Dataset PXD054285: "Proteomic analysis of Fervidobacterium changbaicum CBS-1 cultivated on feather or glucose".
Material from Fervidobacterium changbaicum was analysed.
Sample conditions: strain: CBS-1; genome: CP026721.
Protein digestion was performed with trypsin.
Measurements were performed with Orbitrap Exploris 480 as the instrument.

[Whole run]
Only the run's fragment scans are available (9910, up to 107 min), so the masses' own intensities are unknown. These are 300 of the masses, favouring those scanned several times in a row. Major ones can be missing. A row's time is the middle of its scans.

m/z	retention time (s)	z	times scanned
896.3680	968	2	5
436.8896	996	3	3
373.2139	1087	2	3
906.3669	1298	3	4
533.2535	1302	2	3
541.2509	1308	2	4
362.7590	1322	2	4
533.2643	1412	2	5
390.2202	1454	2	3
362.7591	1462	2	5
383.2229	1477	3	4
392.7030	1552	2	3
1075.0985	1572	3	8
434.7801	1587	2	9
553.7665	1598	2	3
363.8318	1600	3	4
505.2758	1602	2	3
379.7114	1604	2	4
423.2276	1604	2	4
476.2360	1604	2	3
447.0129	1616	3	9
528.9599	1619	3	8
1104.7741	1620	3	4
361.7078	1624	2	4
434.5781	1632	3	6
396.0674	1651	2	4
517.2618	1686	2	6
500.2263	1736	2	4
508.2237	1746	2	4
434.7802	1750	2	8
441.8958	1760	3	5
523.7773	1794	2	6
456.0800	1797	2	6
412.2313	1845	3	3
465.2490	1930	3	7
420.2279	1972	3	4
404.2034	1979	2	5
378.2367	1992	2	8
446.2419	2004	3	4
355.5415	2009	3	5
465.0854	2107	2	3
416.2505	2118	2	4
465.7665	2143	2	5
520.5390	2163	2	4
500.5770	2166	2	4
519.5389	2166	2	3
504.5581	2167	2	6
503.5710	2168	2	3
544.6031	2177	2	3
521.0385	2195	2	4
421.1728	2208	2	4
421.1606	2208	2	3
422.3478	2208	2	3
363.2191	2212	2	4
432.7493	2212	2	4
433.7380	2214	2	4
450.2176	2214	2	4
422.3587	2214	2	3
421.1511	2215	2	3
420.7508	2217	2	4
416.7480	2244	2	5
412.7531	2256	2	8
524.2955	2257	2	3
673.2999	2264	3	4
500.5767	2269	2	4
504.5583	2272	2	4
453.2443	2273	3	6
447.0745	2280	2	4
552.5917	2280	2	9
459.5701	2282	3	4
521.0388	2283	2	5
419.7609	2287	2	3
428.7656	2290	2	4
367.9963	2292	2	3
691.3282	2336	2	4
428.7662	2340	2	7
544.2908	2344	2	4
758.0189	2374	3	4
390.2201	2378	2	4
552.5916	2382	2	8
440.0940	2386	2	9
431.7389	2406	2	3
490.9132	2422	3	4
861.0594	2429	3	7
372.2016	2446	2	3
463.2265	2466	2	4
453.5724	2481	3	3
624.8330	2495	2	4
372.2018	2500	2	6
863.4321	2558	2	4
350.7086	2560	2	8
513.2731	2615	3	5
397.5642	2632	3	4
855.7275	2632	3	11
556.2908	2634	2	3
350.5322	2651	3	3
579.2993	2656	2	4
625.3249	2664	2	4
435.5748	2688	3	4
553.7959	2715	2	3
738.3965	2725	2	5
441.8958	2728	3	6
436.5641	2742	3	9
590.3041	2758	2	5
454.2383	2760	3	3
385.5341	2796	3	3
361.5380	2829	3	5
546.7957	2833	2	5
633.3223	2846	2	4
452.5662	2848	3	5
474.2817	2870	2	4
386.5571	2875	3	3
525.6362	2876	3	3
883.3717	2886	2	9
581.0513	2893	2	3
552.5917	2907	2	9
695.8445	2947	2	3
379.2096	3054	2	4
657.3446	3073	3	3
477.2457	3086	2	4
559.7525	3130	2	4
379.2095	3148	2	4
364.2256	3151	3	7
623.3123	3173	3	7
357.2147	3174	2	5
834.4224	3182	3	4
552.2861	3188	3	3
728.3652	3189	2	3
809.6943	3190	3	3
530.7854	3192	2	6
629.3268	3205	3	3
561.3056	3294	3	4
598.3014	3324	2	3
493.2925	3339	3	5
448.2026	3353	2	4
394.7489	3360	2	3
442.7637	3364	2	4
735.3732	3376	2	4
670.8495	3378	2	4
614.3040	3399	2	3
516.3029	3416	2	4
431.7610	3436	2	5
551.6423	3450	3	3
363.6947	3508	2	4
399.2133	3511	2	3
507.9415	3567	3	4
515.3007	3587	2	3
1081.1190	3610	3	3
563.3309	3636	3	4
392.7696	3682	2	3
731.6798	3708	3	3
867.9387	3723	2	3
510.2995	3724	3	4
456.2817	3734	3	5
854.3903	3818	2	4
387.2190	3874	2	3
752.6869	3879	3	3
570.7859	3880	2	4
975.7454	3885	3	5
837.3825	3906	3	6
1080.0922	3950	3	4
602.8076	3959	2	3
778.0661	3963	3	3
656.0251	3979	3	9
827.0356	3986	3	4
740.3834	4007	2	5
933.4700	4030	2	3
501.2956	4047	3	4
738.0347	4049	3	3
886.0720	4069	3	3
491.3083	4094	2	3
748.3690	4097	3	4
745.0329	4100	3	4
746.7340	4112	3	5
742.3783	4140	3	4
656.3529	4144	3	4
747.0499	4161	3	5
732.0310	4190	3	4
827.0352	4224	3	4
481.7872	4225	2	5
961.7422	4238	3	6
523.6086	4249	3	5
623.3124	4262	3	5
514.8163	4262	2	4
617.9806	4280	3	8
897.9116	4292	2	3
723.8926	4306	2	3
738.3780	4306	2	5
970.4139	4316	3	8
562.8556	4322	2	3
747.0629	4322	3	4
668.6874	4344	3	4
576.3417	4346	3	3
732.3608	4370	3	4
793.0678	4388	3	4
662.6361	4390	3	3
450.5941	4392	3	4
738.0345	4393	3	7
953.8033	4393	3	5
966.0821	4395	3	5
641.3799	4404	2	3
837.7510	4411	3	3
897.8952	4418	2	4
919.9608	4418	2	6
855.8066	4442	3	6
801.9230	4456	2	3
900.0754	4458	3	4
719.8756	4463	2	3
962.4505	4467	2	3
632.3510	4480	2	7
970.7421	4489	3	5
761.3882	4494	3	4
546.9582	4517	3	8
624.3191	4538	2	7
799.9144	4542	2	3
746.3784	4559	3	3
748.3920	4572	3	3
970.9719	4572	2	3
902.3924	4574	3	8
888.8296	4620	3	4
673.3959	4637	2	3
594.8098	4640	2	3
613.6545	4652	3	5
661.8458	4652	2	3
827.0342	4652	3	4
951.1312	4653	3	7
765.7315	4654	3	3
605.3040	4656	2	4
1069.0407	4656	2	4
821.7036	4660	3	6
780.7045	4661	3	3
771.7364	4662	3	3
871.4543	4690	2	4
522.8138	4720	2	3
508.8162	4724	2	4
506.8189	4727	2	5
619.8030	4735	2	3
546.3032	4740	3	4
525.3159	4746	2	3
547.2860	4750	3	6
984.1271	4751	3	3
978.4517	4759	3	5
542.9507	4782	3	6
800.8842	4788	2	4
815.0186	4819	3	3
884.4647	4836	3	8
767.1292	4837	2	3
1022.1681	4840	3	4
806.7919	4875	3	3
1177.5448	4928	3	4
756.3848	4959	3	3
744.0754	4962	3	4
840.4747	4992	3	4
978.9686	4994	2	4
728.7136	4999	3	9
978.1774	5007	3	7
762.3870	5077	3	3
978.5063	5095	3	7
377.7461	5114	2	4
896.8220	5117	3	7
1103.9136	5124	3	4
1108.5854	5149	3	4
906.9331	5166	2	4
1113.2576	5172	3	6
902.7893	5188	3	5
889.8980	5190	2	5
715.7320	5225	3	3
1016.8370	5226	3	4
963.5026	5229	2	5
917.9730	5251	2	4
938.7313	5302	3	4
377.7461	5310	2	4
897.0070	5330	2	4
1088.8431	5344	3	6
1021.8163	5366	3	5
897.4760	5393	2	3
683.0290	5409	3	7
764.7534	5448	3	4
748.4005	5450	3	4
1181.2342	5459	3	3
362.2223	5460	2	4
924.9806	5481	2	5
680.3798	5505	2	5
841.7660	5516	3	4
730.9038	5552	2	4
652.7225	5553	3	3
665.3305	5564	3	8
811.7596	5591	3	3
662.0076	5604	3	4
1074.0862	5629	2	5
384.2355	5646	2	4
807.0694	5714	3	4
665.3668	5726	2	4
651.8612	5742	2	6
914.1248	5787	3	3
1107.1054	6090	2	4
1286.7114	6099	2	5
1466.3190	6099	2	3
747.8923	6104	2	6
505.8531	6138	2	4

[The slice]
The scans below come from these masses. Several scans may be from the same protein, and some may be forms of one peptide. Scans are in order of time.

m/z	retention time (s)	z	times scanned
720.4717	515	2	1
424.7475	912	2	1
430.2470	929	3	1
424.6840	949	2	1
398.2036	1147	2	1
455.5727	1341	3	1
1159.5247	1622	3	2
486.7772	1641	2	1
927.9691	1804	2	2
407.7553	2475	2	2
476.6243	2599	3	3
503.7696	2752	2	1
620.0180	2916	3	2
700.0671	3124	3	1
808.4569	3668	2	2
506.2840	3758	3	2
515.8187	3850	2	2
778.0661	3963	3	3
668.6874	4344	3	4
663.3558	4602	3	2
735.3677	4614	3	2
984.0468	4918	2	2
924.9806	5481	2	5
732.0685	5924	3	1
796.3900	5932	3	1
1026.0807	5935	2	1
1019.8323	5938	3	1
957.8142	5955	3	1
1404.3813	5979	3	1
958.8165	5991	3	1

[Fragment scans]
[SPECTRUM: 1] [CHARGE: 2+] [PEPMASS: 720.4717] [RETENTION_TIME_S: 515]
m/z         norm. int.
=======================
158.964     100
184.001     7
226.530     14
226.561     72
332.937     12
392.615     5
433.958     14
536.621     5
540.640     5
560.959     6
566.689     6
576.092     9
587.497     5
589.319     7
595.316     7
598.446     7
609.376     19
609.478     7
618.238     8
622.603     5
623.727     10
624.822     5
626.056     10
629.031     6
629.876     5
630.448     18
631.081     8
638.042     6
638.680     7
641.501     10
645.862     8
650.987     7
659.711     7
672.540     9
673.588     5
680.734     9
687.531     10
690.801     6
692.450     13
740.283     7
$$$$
Ions assigned: -
Best candidate: no confident match

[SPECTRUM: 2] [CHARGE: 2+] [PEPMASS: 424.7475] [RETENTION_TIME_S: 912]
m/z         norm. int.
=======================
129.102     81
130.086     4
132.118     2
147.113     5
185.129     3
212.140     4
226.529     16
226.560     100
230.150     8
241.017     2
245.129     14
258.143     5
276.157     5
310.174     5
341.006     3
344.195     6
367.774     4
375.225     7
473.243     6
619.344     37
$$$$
Ions assigned: 129.102 (y1-H2O), 619.344 (y5), 230.150 (b2), 375.225 (y3), 473.243 (internal-PFVE), 344.195 (internal-PFV), 258.143 (y2-H2O), 147.113 (y1), 310.174 (y5(2+)), 276.157 (y2), 130.086 (y1-NH3), 212.140 (b2-H2O)
Best candidate: TKPFVEK
How sure: 75%
Next best: anything else (confidence 25%)
Source protein: Branched-chain amino acid ABC transporter substrate-binding protein (CBS1_07660, A0ABX5QSW6), if the peptide is right

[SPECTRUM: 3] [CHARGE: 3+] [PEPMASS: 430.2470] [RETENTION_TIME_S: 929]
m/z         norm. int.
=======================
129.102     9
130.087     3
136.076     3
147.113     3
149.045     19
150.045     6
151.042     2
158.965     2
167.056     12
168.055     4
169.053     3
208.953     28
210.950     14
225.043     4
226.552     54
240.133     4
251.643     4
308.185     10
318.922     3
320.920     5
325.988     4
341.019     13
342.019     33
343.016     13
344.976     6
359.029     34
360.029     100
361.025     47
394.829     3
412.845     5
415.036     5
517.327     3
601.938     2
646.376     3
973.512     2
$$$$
Ions assigned: -
Best candidate: unassigned

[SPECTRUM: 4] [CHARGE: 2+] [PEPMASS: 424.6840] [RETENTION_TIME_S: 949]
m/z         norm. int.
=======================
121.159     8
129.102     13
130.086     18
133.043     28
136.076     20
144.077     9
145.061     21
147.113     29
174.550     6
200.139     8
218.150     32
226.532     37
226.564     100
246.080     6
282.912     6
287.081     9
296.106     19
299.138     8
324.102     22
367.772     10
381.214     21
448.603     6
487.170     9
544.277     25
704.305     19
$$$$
Ions assigned: 218.150 (y2), 147.113 (y1), 133.043 (immonium C(cam)), 544.277 (y4), 145.061 (b2), 381.214 (y3), 136.076 (immonium Y), 704.305 (y5), 130.086 (y1-NH3), 129.102 (y1-H2O), 287.081 (b3-H2O), 200.139 (y2-H2O)
Best candidate: GSC[Carbamidomethyl]YYAK
How sure: 99%
Source protein: Peptidase S8 (CBS1_04230, A0ABX5QSD6)

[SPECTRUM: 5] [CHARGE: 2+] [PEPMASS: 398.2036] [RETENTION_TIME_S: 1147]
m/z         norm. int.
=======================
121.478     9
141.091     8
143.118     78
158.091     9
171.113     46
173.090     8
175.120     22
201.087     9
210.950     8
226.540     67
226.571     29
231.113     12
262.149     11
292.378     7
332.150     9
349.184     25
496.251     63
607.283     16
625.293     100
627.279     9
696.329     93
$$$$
Ions assigned: 625.293 (y5), 696.329 (y6), 143.118 (a2), 496.251 (y4), 171.113 (b2), 349.184 (y3), 175.120 (y1), 607.283 (y5-H2O), 262.149 (y2), 201.087 (internal-AE), 158.091 (y1-NH3), 173.090 (internal-AE-CO)
Best candidate: VAEFSSR
How sure: 99%
Source protein: Peptidase S8 (CBS1_04230, A0ABX5QSD6)

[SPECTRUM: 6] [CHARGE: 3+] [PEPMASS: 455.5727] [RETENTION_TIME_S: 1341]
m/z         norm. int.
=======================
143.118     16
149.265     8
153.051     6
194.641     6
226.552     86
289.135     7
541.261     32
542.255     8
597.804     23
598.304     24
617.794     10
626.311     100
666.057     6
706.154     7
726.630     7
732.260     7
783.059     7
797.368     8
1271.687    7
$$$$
Ions assigned: -
Best candidate: no reliable match

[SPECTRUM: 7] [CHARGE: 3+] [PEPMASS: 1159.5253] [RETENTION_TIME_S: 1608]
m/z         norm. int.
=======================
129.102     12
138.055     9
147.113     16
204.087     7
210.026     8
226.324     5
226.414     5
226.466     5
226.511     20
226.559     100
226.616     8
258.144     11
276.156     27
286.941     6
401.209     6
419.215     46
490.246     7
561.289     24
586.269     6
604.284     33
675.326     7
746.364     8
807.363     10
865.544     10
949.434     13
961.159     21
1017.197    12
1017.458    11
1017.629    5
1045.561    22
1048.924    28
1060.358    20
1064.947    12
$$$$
Ions assigned: -
Best candidate: no peptide assigned

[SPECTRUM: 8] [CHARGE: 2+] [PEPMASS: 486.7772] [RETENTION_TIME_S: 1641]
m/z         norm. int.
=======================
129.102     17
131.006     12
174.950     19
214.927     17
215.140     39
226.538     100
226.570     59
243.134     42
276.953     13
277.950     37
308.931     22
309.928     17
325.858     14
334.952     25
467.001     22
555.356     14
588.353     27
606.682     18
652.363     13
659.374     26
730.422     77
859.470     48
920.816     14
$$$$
Ions assigned: 730.422 (y7), 859.470 (y8), 243.134 (b2), 215.140 (a2), 588.353 (y5), 659.374 (y6)
Best candidate: IEAANVVTR
How sure: 99%
Source protein: Branched-chain amino acid ABC transporter substrate-binding protein (CBS1_07660, A0ABX5QSW6)

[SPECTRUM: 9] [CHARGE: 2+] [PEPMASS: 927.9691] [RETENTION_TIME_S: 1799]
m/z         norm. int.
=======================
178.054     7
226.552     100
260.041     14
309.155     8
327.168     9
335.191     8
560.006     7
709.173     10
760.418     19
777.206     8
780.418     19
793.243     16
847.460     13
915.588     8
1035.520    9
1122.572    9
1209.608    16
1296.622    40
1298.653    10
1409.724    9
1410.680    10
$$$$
Ions assigned: 1296.622 (y13), 760.418 (y7), 1209.608 (y12), 847.460 (y8), 1035.520 (y10), 327.168 (b4-H2O), 1122.572 (y11), 1409.724 (y14), 335.191 (y3)
Best candidate: VGSTTLSSSSTSPTQVSTK
How sure: 90%
Source protein: Uncharacterized protein (CBS1_05625, A0ABX5QS60)

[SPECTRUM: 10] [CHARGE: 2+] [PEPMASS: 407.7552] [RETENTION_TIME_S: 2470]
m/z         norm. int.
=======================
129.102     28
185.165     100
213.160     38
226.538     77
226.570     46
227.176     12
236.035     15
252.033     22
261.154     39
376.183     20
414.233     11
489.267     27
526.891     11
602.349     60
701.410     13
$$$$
Ions assigned: 185.165 (a2), 602.349 (y5), 261.154 (y2), 213.160 (b2), 129.102 (y1-H2O), 489.267 (y4), 376.183 (y3), 701.410 (y6), 227.176 (internal-IL)
Best candidate: LVILDNK
How sure: 95%
Source protein: Branched-chain amino acid ABC transporter substrate-binding protein (CBS1_07660, A0ABX5QSW6)

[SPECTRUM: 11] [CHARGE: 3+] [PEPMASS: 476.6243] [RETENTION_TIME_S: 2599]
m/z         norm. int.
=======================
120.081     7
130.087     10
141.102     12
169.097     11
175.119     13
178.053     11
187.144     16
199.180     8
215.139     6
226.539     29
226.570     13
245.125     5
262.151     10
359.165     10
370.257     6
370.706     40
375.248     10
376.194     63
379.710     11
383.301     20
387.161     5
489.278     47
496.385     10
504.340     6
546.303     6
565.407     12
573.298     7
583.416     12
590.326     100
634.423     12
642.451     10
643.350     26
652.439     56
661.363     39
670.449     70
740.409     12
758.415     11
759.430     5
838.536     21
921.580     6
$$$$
Ions assigned: -
Best candidate: no peptide assigned

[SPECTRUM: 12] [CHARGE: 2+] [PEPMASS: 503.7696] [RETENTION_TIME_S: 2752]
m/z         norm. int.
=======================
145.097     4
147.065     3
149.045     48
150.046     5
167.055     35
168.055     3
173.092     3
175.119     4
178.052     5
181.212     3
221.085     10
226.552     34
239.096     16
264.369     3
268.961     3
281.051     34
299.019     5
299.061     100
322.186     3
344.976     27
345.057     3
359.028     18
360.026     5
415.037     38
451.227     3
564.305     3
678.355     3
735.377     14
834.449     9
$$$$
Ions assigned: 735.377 (y6), 834.449 (y7), 145.097 (a2), 175.119 (y1), 678.355 (y5), 322.186 (y2), 451.227 (y3), 564.305 (y4), 173.092 (b2)
Best candidate: ATVGNIEFR
How sure: 90%
Source protein: Uncharacterized protein (CBS1_05625, A0ABX5QS60)

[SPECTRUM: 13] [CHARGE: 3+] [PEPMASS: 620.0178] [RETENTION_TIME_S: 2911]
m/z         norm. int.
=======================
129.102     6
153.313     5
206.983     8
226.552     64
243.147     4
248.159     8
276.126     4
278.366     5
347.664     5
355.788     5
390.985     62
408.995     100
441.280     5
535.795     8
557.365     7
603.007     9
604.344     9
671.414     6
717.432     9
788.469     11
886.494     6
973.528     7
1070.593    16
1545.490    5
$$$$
Ions assigned: 1070.593 (y10), 788.469 (b7), 604.344 (b5), 717.432 (b6), 248.159 (y2), 535.795 (y10(2+)), 557.365 (y5), 973.528 (y9), 886.494 (y8), 129.102 (y1-H2O), 671.414 (y6), 441.280 (b4), 243.147 (b2)
Best candidate: NKVVYIAPSNTNPLVTK
How sure: 99%
Source protein: Branched-chain amino acid ABC transporter substrate-binding protein (CBS1_07660, A0ABX5QSW6)

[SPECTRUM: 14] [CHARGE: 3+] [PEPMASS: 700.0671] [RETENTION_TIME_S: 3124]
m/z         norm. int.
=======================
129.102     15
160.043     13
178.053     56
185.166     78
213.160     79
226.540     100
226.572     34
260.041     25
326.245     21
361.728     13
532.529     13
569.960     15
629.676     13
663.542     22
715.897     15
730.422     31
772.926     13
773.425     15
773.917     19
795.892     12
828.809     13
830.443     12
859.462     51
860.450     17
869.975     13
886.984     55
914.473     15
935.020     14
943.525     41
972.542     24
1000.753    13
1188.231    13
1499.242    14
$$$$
Ions assigned: 213.160 (b2), 185.166 (a2), 886.984 (y16(2+)), 859.462 (y8), 943.525 (y17(2+)), 730.422 (y7), 972.542 (y9), 326.245 (b3), 715.897 (y13(2+)), 773.425 (y14(2+) iso1), 935.020 (y17-NH3(2+)), 772.926 (y14(2+)), 830.443 (y15(2+))
Best candidate: LVILDNKSDKIEAANVVTR
How sure: 90%
Source protein: Branched-chain amino acid ABC transporter substrate-binding protein (CBS1_07660, A0ABX5QSW6)

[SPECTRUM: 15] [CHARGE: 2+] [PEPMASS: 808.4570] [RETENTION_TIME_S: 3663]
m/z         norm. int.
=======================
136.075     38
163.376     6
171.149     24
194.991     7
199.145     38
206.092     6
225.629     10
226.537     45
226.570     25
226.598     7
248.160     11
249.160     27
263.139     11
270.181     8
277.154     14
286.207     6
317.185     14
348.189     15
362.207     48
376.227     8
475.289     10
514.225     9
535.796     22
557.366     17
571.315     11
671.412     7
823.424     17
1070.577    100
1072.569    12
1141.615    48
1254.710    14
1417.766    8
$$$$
Relative to scan 13, the neutral mass is about 242.13 Da lighter. The peaks in common include that scan's y2, y5, y6, y10 and y10(2+). Shifted by that mass: that scan's b4 to 199.145 (b2 here), b5 to 362.207 (b3 here), b6 to 475.289 (b4 here).
Ions assigned: 1070.577 (y10), 362.207 (b3), 1141.615 (y11), 199.145 (b2), 136.075 (immonium Y), 249.160 (internal-YI-CO), 171.149 (a2), 535.796 (y10(2+)), 557.366 (y5), 348.189 (internal-YIA), 277.154 (internal-YI), 1254.710 (y12), 263.139 (internal-VY), 248.160 (y2), 571.315 (y11(2+)), 475.289 (b4), 514.225 (internal-PSNTN), 1417.766 (y13), 671.412 (y6)
Best candidate: VVYIAPSNTNPLVTK
How sure: 99%
Source protein: Branched-chain amino acid ABC transporter substrate-binding protein (CBS1_07660, A0ABX5QSW6)

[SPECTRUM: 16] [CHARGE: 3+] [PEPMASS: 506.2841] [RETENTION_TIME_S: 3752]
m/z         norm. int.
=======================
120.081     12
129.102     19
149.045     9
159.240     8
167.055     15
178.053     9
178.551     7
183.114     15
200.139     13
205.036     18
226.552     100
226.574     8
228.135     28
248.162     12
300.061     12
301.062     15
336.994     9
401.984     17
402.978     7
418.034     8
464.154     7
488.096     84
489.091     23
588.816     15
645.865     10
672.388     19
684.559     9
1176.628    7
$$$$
Ions assigned: 228.135 (b2), 129.102 (y1-H2O), 672.388 (y6), 588.816 (y11(2+)), 200.139 (a2), 248.162 (y2), 120.081 (immonium F), 1176.628 (y11)
Best candidate: LNLGGFDKPDVLTK
How sure: 90%
Source protein: FecR protein domain-containing protein (CBS1_08045, A0ABX5QU60)

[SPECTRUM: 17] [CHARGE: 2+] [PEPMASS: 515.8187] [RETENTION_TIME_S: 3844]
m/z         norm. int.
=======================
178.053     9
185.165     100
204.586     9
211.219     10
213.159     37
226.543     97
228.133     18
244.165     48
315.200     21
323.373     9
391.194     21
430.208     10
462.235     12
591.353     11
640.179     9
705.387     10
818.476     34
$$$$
Ions assigned: 185.165 (a2), 244.165 (y2), 213.159 (b2), 818.476 (y7), 315.200 (y3), 391.194 (internal-LNY), 228.133 (internal-LN), 462.235 (internal-NYLA), 591.353 (y5), 705.387 (y6)
Best candidate: LVLNYLAPK
How sure: 99%
Source protein: FecR protein domain-containing protein (CBS1_08045, A0ABX5QU60)

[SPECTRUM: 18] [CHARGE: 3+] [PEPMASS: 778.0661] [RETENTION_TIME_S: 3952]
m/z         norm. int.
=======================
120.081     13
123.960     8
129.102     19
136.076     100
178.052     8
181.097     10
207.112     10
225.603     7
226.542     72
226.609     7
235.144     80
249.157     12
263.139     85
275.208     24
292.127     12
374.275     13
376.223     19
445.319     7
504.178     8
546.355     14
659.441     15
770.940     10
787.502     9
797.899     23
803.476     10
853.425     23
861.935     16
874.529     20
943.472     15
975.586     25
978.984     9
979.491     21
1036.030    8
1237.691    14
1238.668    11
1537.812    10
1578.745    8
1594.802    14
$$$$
Ions assigned: 136.076 (immonium Y), 263.139 (b2), 235.144 (a2), 975.586 (y9), 275.208 (y2), 797.899 (y15(2+)), 853.425 (y16-NH3(2+)), 979.491 (y18(2+) iso1), 874.529 (y8), 376.223 (b3), 129.102 (y1-H2O), 861.935 (y16(2+)), 659.441 (y6), 943.472 (y17(2+)), 546.355 (y5), 1237.691 (y11), 1594.802 (y15), 374.275 (y3), 120.081 (immonium F), 292.127 (internal-YQ), 1537.812 (y14), 978.984 (y18(2+)), 787.502 (y7), 445.319 (y4)
Best candidate: VYIAYQGGDQDFTSQLTAVKK
How sure: 99%
Source protein: Branched-chain amino acid ABC transporter substrate-binding protein (CBS1_07660, A0ABX5QSW6)

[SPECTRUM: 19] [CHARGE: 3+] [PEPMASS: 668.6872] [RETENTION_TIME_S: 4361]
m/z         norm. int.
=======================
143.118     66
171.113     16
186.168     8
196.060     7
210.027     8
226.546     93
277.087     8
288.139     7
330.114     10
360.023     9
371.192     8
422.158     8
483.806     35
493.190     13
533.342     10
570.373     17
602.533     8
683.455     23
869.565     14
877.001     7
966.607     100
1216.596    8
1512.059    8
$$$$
Ions assigned: 966.607 (y9), 143.118 (a2), 483.806 (y9(2+)), 683.455 (y6), 570.373 (y5), 171.113 (b2), 869.565 (y8), 493.190 (internal-AYEE), 533.342 (y10(2+)), 277.087 (internal-EM[Oxidation]), 422.158 (internal-YEE)
Best candidate: GIEM[Oxidation]AYEEVPSVLGRPIK
How sure: 90%
Source protein: Branched-chain amino acid ABC transporter substrate-binding protein (CBS1_07660, A0ABX5QSW6)

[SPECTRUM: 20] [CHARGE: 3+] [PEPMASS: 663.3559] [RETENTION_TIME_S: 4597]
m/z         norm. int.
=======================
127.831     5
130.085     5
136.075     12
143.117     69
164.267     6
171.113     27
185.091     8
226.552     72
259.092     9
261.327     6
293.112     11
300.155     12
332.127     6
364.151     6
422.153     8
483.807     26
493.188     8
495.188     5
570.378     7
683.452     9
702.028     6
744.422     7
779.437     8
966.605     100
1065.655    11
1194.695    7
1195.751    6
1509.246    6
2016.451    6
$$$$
Compared with scan 19, this peptide measures about 15.99 Da lighter. Shared peaks include that scan's b2, y5, y6, y9 and y9(2+).
Ions assigned: 966.605 (y9), 143.117 (a2), 171.113 (b2), 483.807 (y9(2+)), 300.155 (b3), 136.075 (immonium Y), 293.112 (internal-YE), 259.092 (internal-EE), 683.452 (y6), 422.153 (internal-YEE), 185.091 (internal-PS), 779.437 (y14(2+)), 570.378 (y5), 332.127 (internal-EMA), 364.151 (internal-AYE), 495.188 (internal-EMAY), 130.085 (y1-NH3)
Best candidate: GIEMAYEEVPSVLGRPIK
How sure: 90%
Source protein: Branched-chain amino acid ABC transporter substrate-binding protein (CBS1_07660, A0ABX5QSW6)

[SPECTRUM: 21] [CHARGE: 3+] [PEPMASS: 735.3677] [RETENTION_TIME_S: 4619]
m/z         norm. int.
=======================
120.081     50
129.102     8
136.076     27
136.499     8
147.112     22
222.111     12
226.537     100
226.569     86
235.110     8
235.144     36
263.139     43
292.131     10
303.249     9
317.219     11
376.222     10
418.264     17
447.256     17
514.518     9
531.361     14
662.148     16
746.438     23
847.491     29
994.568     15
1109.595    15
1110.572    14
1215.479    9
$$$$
Relative to scan 18, the neutral mass is about 128.10 Da lighter. The peaks in common include scan 18's b2 and b3. Shifted by that mass: scan 18's y2 to 147.112 (y1 here), y4 to 317.219 (y3 here), y5 to 418.264 (y4 here), y8 to 746.438 (y7 here), y9 to 847.491 (y8 here).
Ions assigned: 120.081 (immonium F), 263.139 (b2), 235.144 (a2), 847.491 (y8), 136.076 (immonium Y), 746.438 (y7), 147.112 (y1), 447.256 (b4), 418.264 (y4), 1109.595 (y10), 994.568 (y9), 531.361 (y5), 317.219 (y3), 376.222 (b3), 292.131 (internal-YQ), 129.102 (y1-H2O), 235.110 (internal-AY)
Best candidate: VYIAYQGGDQDFTSQLTAVK
How sure: 99%
Source protein: Branched-chain amino acid ABC transporter substrate-binding protein (CBS1_07660, A0ABX5QSW6)

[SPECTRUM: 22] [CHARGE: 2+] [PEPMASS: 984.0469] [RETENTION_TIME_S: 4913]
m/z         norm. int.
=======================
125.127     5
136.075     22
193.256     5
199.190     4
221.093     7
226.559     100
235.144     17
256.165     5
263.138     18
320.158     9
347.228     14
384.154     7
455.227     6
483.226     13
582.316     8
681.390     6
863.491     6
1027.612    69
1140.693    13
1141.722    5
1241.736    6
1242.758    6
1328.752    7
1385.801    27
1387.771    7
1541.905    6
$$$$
Ions assigned: 1027.612 (y10), 1385.801 (y14), 136.075 (immonium Y), 263.138 (b2), 235.144 (a2), 347.228 (y3), 1140.693 (y11), 483.226 (b4), 320.158 (internal-YGV), 1328.752 (y13), 384.154 (internal-YYG), 221.093 (internal-YG), 1241.736 (y12), 1541.905 (y16), 455.227 (a4)
Best candidate: VYYGVGSTLPTGVQVVSLK
How sure: 99%
Source protein: Uncharacterized protein (CBS1_05625, A0ABX5QS60)

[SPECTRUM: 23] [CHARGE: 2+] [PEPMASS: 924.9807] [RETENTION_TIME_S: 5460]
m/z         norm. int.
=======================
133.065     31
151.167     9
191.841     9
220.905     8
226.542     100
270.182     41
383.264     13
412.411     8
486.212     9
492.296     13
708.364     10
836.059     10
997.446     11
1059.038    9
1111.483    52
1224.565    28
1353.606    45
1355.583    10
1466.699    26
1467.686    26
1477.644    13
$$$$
Ions assigned: 1111.483 (y9), 1353.606 (y11), 270.182 (b3), 1224.565 (y10), 1466.699 (y12), 492.296 (y4), 383.264 (b4), 997.446 (y8), 708.364 (y6)
Best candidate: IGVLLELNC[Carbamidomethyl]ETDFVAR
How sure: 99%
Source protein: Elongation factor Ts (tsf, A0AAE5XDG2)

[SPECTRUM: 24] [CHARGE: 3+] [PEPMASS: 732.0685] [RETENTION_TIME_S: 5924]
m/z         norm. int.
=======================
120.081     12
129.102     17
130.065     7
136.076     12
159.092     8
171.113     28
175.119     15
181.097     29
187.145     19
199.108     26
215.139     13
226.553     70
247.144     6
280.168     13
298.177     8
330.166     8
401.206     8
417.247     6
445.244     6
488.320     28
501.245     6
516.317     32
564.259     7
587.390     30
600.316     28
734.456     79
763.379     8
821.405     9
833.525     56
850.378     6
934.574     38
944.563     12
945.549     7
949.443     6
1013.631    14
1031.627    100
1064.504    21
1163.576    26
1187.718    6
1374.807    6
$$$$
Ions assigned: 1031.627 (y9), 734.456 (y6), 833.525 (y7), 934.574 (y8), 516.317 (y9(2+)), 587.390 (y5), 181.097 (internal-PT-H2O), 488.320 (y4), 171.113 (internal-PT-CO), 1163.576 (b10), 199.108 (internal-PT), 1064.504 (b9), 187.145 (a2), 175.119 (y1), 215.139 (b2), 280.168 (internal-VPT-H2O), 136.076 (immonium Y), 120.081 (immonium F), 821.405 (b7), 401.206 (b4), 298.177 (internal-VPT), 330.166 (b3), 159.092 (immonium W), 1187.718 (y11), 247.144 (internal-VF), 501.245 (internal-KEWG), 445.244 (internal-PTVF)
Best candidate: ITDAYKEWGVPTVFVSLIR
How sure: 99%
Source protein: Peptidase S8 (CBS1_04230, A0ABX5QSD6)

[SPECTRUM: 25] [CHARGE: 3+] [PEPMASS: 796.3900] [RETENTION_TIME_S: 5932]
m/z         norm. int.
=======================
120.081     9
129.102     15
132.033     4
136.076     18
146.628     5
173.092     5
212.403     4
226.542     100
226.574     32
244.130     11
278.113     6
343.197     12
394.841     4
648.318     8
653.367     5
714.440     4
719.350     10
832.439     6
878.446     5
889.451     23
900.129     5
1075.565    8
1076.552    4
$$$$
Ions assigned: 889.451 (y7), 136.076 (immonium Y), 343.197 (b4), 244.130 (b3), 719.350 (y5), 120.081 (immonium F), 1075.565 (y9), 648.318 (y4), 832.439 (y6), 173.092 (b2)
Best candidate: TAAVIYDVSNDYSVGLAYYFR
How sure: 90%
Source protein: Branched-chain amino acid ABC transporter substrate-binding protein (CBS1_07660, A0ABX5QSW6)

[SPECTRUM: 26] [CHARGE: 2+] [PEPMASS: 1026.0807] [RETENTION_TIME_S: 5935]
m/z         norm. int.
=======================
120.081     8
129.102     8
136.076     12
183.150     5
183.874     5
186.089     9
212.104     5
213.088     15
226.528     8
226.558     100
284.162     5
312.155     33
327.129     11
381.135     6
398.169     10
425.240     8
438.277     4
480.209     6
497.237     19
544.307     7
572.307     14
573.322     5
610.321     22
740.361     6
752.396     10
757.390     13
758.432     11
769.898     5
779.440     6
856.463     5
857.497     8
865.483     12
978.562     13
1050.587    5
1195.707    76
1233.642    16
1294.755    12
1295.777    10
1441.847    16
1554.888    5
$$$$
Ions assigned: 1195.707 (y13), 312.155 (internal-PDV), 610.321 (b6), 497.237 (b5), 1441.847 (y15), 213.088 (internal-PD), 572.307 (internal-PDVIF), 757.390 (b7), 327.129 (internal-NPD), 398.169 (b4), 186.089 (b2), 425.240 (internal-PDVI), 129.102 (y1-H2O), 120.081 (immonium F), 480.209 (b5-NH3), 740.361 (b7-NH3), 212.104 (internal-NP), 856.463 (b8)
Best candidate: ANPDVIFVPAGIVGDAALIAK
How sure: 90%
Source protein: Branched-chain amino acid ABC transporter substrate-binding protein (CBS1_07660, A0ABX5QSW6)

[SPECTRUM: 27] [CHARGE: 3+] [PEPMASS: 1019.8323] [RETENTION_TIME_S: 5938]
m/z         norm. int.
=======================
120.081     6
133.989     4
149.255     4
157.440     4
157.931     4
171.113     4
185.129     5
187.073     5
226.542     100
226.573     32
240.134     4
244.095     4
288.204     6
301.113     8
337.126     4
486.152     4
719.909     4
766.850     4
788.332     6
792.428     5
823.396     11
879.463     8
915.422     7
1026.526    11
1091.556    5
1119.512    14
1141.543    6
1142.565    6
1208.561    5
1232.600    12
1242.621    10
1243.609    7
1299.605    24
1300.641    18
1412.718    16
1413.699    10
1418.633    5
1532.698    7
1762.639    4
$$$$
Ions assigned: 1299.605 (y11), 1412.718 (y12), 1119.512 (b10), 1232.600 (b11), 1026.526 (y8), 823.396 (b15(2+)), 1242.621 (y10), 879.463 (y7), 301.113 (internal-GEN), 1532.698 (b14), 915.422 (b8), 1141.543 (y9), 120.081 (immonium F), 288.204 (y2), 792.428 (y6), 185.129 (b2), 1418.633 (b13), 766.850 (b14(2+))
Best candidate: AIETAHEYGFLGENILGTDFSFDIEIR
How sure: 99%

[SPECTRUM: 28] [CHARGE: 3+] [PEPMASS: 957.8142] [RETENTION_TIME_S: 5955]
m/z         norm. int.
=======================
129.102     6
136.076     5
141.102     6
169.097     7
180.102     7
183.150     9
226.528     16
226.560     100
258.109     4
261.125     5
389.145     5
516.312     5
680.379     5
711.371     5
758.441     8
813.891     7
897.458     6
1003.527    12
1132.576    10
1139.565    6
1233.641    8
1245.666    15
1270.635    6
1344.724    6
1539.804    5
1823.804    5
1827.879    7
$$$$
Ions assigned: 1245.666 (y10), 1003.527 (y8), 1132.576 (y9), 758.441 (y6), 813.891 (b13(2+)), 1139.565 (b9), 129.102 (b2(2+)), 1344.724 (y11), 1270.635 (b10), 516.312 (y4), 136.076 (immonium Y)
Best candidate: KKYENYEALMQEVLENMELVLER
How sure: 90%

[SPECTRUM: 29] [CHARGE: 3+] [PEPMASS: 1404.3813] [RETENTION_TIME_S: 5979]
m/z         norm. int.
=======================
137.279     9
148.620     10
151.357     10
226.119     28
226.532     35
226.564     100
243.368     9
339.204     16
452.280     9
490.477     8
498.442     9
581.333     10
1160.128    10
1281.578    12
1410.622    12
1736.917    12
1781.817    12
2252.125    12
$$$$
Ions assigned: 1410.622 (y12), 1281.578 (y11), 1736.917 (b16), 1781.817 (y17)
Best candidate: ELGLKQPLLGGDTWDLPQLIEIGGSAVEGAYYSTMFDVK
How sure: 60%
Next best: anything else (confidence 40%)
Source protein: Branched-chain amino acid ABC transporter substrate-binding protein (CBS1_07660, A0ABX5QSW6), if the peptide is right

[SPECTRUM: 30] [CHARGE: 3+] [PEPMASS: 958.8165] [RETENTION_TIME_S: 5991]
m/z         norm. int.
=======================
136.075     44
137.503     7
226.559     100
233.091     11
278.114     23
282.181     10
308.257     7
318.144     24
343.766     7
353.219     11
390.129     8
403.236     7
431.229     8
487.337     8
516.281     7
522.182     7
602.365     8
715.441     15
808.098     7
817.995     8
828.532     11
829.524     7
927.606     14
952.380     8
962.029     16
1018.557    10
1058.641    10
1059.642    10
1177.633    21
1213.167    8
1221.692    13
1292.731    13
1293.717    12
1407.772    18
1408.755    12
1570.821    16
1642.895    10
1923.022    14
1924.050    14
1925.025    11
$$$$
Ions assigned: 136.075 (immonium Y), 318.144 (internal-PGY), 278.114 (b2), 1407.772 (y12), 962.029 (y17(2+)), 1570.821 (y13), 715.441 (y6), 927.606 (y8), 1923.022 (y17), 1292.731 (y11), 1221.692 (y10), 828.532 (y7), 353.219 (internal-PALA), 1059.642 (y9 iso1), 1018.557 (y18(2+)), 1058.641 (y9), 282.181 (internal-LPA), 431.229 (internal-PGYL), 487.337 (y4), 390.129 (b3-NH3), 602.365 (y5), 516.281 (internal-PALAY), 522.182 (b4)
Best candidate: YNEDPGYLPALAYDAYMVLIDAIKR
How sure: 99%
Source protein: Branched-chain amino acid ABC transporter substrate-binding protein (CBS1_07660, A0ABX5QSW6)

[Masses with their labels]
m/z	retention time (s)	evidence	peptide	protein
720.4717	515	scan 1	unknown	-
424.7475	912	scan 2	TKPFVEK (uncertain)	Branched-chain amino acid ABC transporter substrate-binding protein (A0ABX5QSW6), if the peptide is right
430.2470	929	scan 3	unknown	-
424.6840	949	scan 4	GSC[Carbamidomethyl]YYAK	Peptidase S8 (A0ABX5QSD6)
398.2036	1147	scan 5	VAEFSSR	Peptidase S8 (A0ABX5QSD6)
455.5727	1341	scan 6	unknown	-
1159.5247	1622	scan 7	unknown	-
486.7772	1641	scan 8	IEAANVVTR	Branched-chain amino acid ABC transporter substrate-binding protein (A0ABX5QSW6)
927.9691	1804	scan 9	VGSTTLSSSSTSPTQVSTK	Uncharacterized protein (A0ABX5QS60)
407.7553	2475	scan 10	LVILDNK	Branched-chain amino acid ABC transporter substrate-binding protein (A0ABX5QSW6)
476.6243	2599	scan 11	unknown	-
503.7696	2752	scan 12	ATVGNIEFR	Uncharacterized protein (A0ABX5QS60)
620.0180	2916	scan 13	NKVVYIAPSNTNPLVTK	Branched-chain amino acid ABC transporter substrate-binding protein (A0ABX5QSW6)
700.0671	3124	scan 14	LVILDNKSDKIEAANVVTR	Branched-chain amino acid ABC transporter substrate-binding protein (A0ABX5QSW6)
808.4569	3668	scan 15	VVYIAPSNTNPLVTK	Branched-chain amino acid ABC transporter substrate-binding protein (A0ABX5QSW6)
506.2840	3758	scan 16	LNLGGFDKPDVLTK	FecR protein domain-containing protein (A0ABX5QU60)
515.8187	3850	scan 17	LVLNYLAPK	FecR protein domain-containing protein (A0ABX5QU60)
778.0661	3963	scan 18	VYIAYQGGDQDFTSQLTAVKK	Branched-chain amino acid ABC transporter substrate-binding protein (A0ABX5QSW6)
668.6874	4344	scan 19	GIEM[Oxidation]AYEEVPSVLGRPIK	Branched-chain amino acid ABC transporter substrate-binding protein (A0ABX5QSW6)
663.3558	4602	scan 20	GIEMAYEEVPSVLGRPIK	Branched-chain amino acid ABC transporter substrate-binding protein (A0ABX5QSW6)
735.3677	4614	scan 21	VYIAYQGGDQDFTSQLTAVK	Branched-chain amino acid ABC transporter substrate-binding protein (A0ABX5QSW6)
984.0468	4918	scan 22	VYYGVGSTLPTGVQVVSLK	Uncharacterized protein (A0ABX5QS60)
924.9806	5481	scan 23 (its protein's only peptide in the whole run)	IGVLLELNC[Carbamidomethyl]ETDFVAR	tsf (rests on one peptide)
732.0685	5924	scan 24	ITDAYKEWGVPTVFVSLIR	Peptidase S8 (A0ABX5QSD6)
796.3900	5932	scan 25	TAAVIYDVSNDYSVGLAYYFR	Branched-chain amino acid ABC transporter substrate-binding protein (A0ABX5QSW6)
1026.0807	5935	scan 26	ANPDVIFVPAGIVGDAALIAK	Branched-chain amino acid ABC transporter substrate-binding protein (A0ABX5QSW6)
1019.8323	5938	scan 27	AIETAHEYGFLGENILGTDFSFDIEIR	-
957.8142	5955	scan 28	KKYENYEALMQEVLENMELVLER	-
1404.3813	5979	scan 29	ELGLKQPLLGGDTWDLPQLIEIGGSAVEGAYYSTMFDVK (uncertain)	Branched-chain amino acid ABC transporter substrate-binding protein (A0ABX5QSW6), if the peptide is right
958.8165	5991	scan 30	YNEDPGYLPALAYDAYMVLIDAIKR	Branched-chain amino acid ABC transporter substrate-binding protein (A0ABX5QSW6)

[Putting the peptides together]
- Scans 4, 5 and 24: 3 peptides of Peptidase S8 (CBS1_04230, A0ABX5QSD6). These scans cover residues 355-361, 484-502 and 505-511 of its 703 residues.
- Scans 8, 10, 13, 14, 15, 18, 19, 20, 21, 25, 26 and 30: 11 peptides of Branched-chain amino acid ABC transporter substrate-binding protein (CBS1_07660, A0ABX5QSW6). These scans cover residues 45-81, 110-126, 157-177, 192-233 and 293-317 of its 373 residues. Scans 2 and 29 may belong here too.
- Scans 9, 12 and 22: 3 peptides of Uncharacterized protein (CBS1_05625, A0ABX5QS60). These scans cover residues 66-74 and 81-118 of its 150 residues.
- Scans 16 and 17: 2 peptides of FecR protein domain-containing protein (CBS1_08045, A0ABX5QU60). These scans cover residues 64-77 and 85-93 of its 725 residues.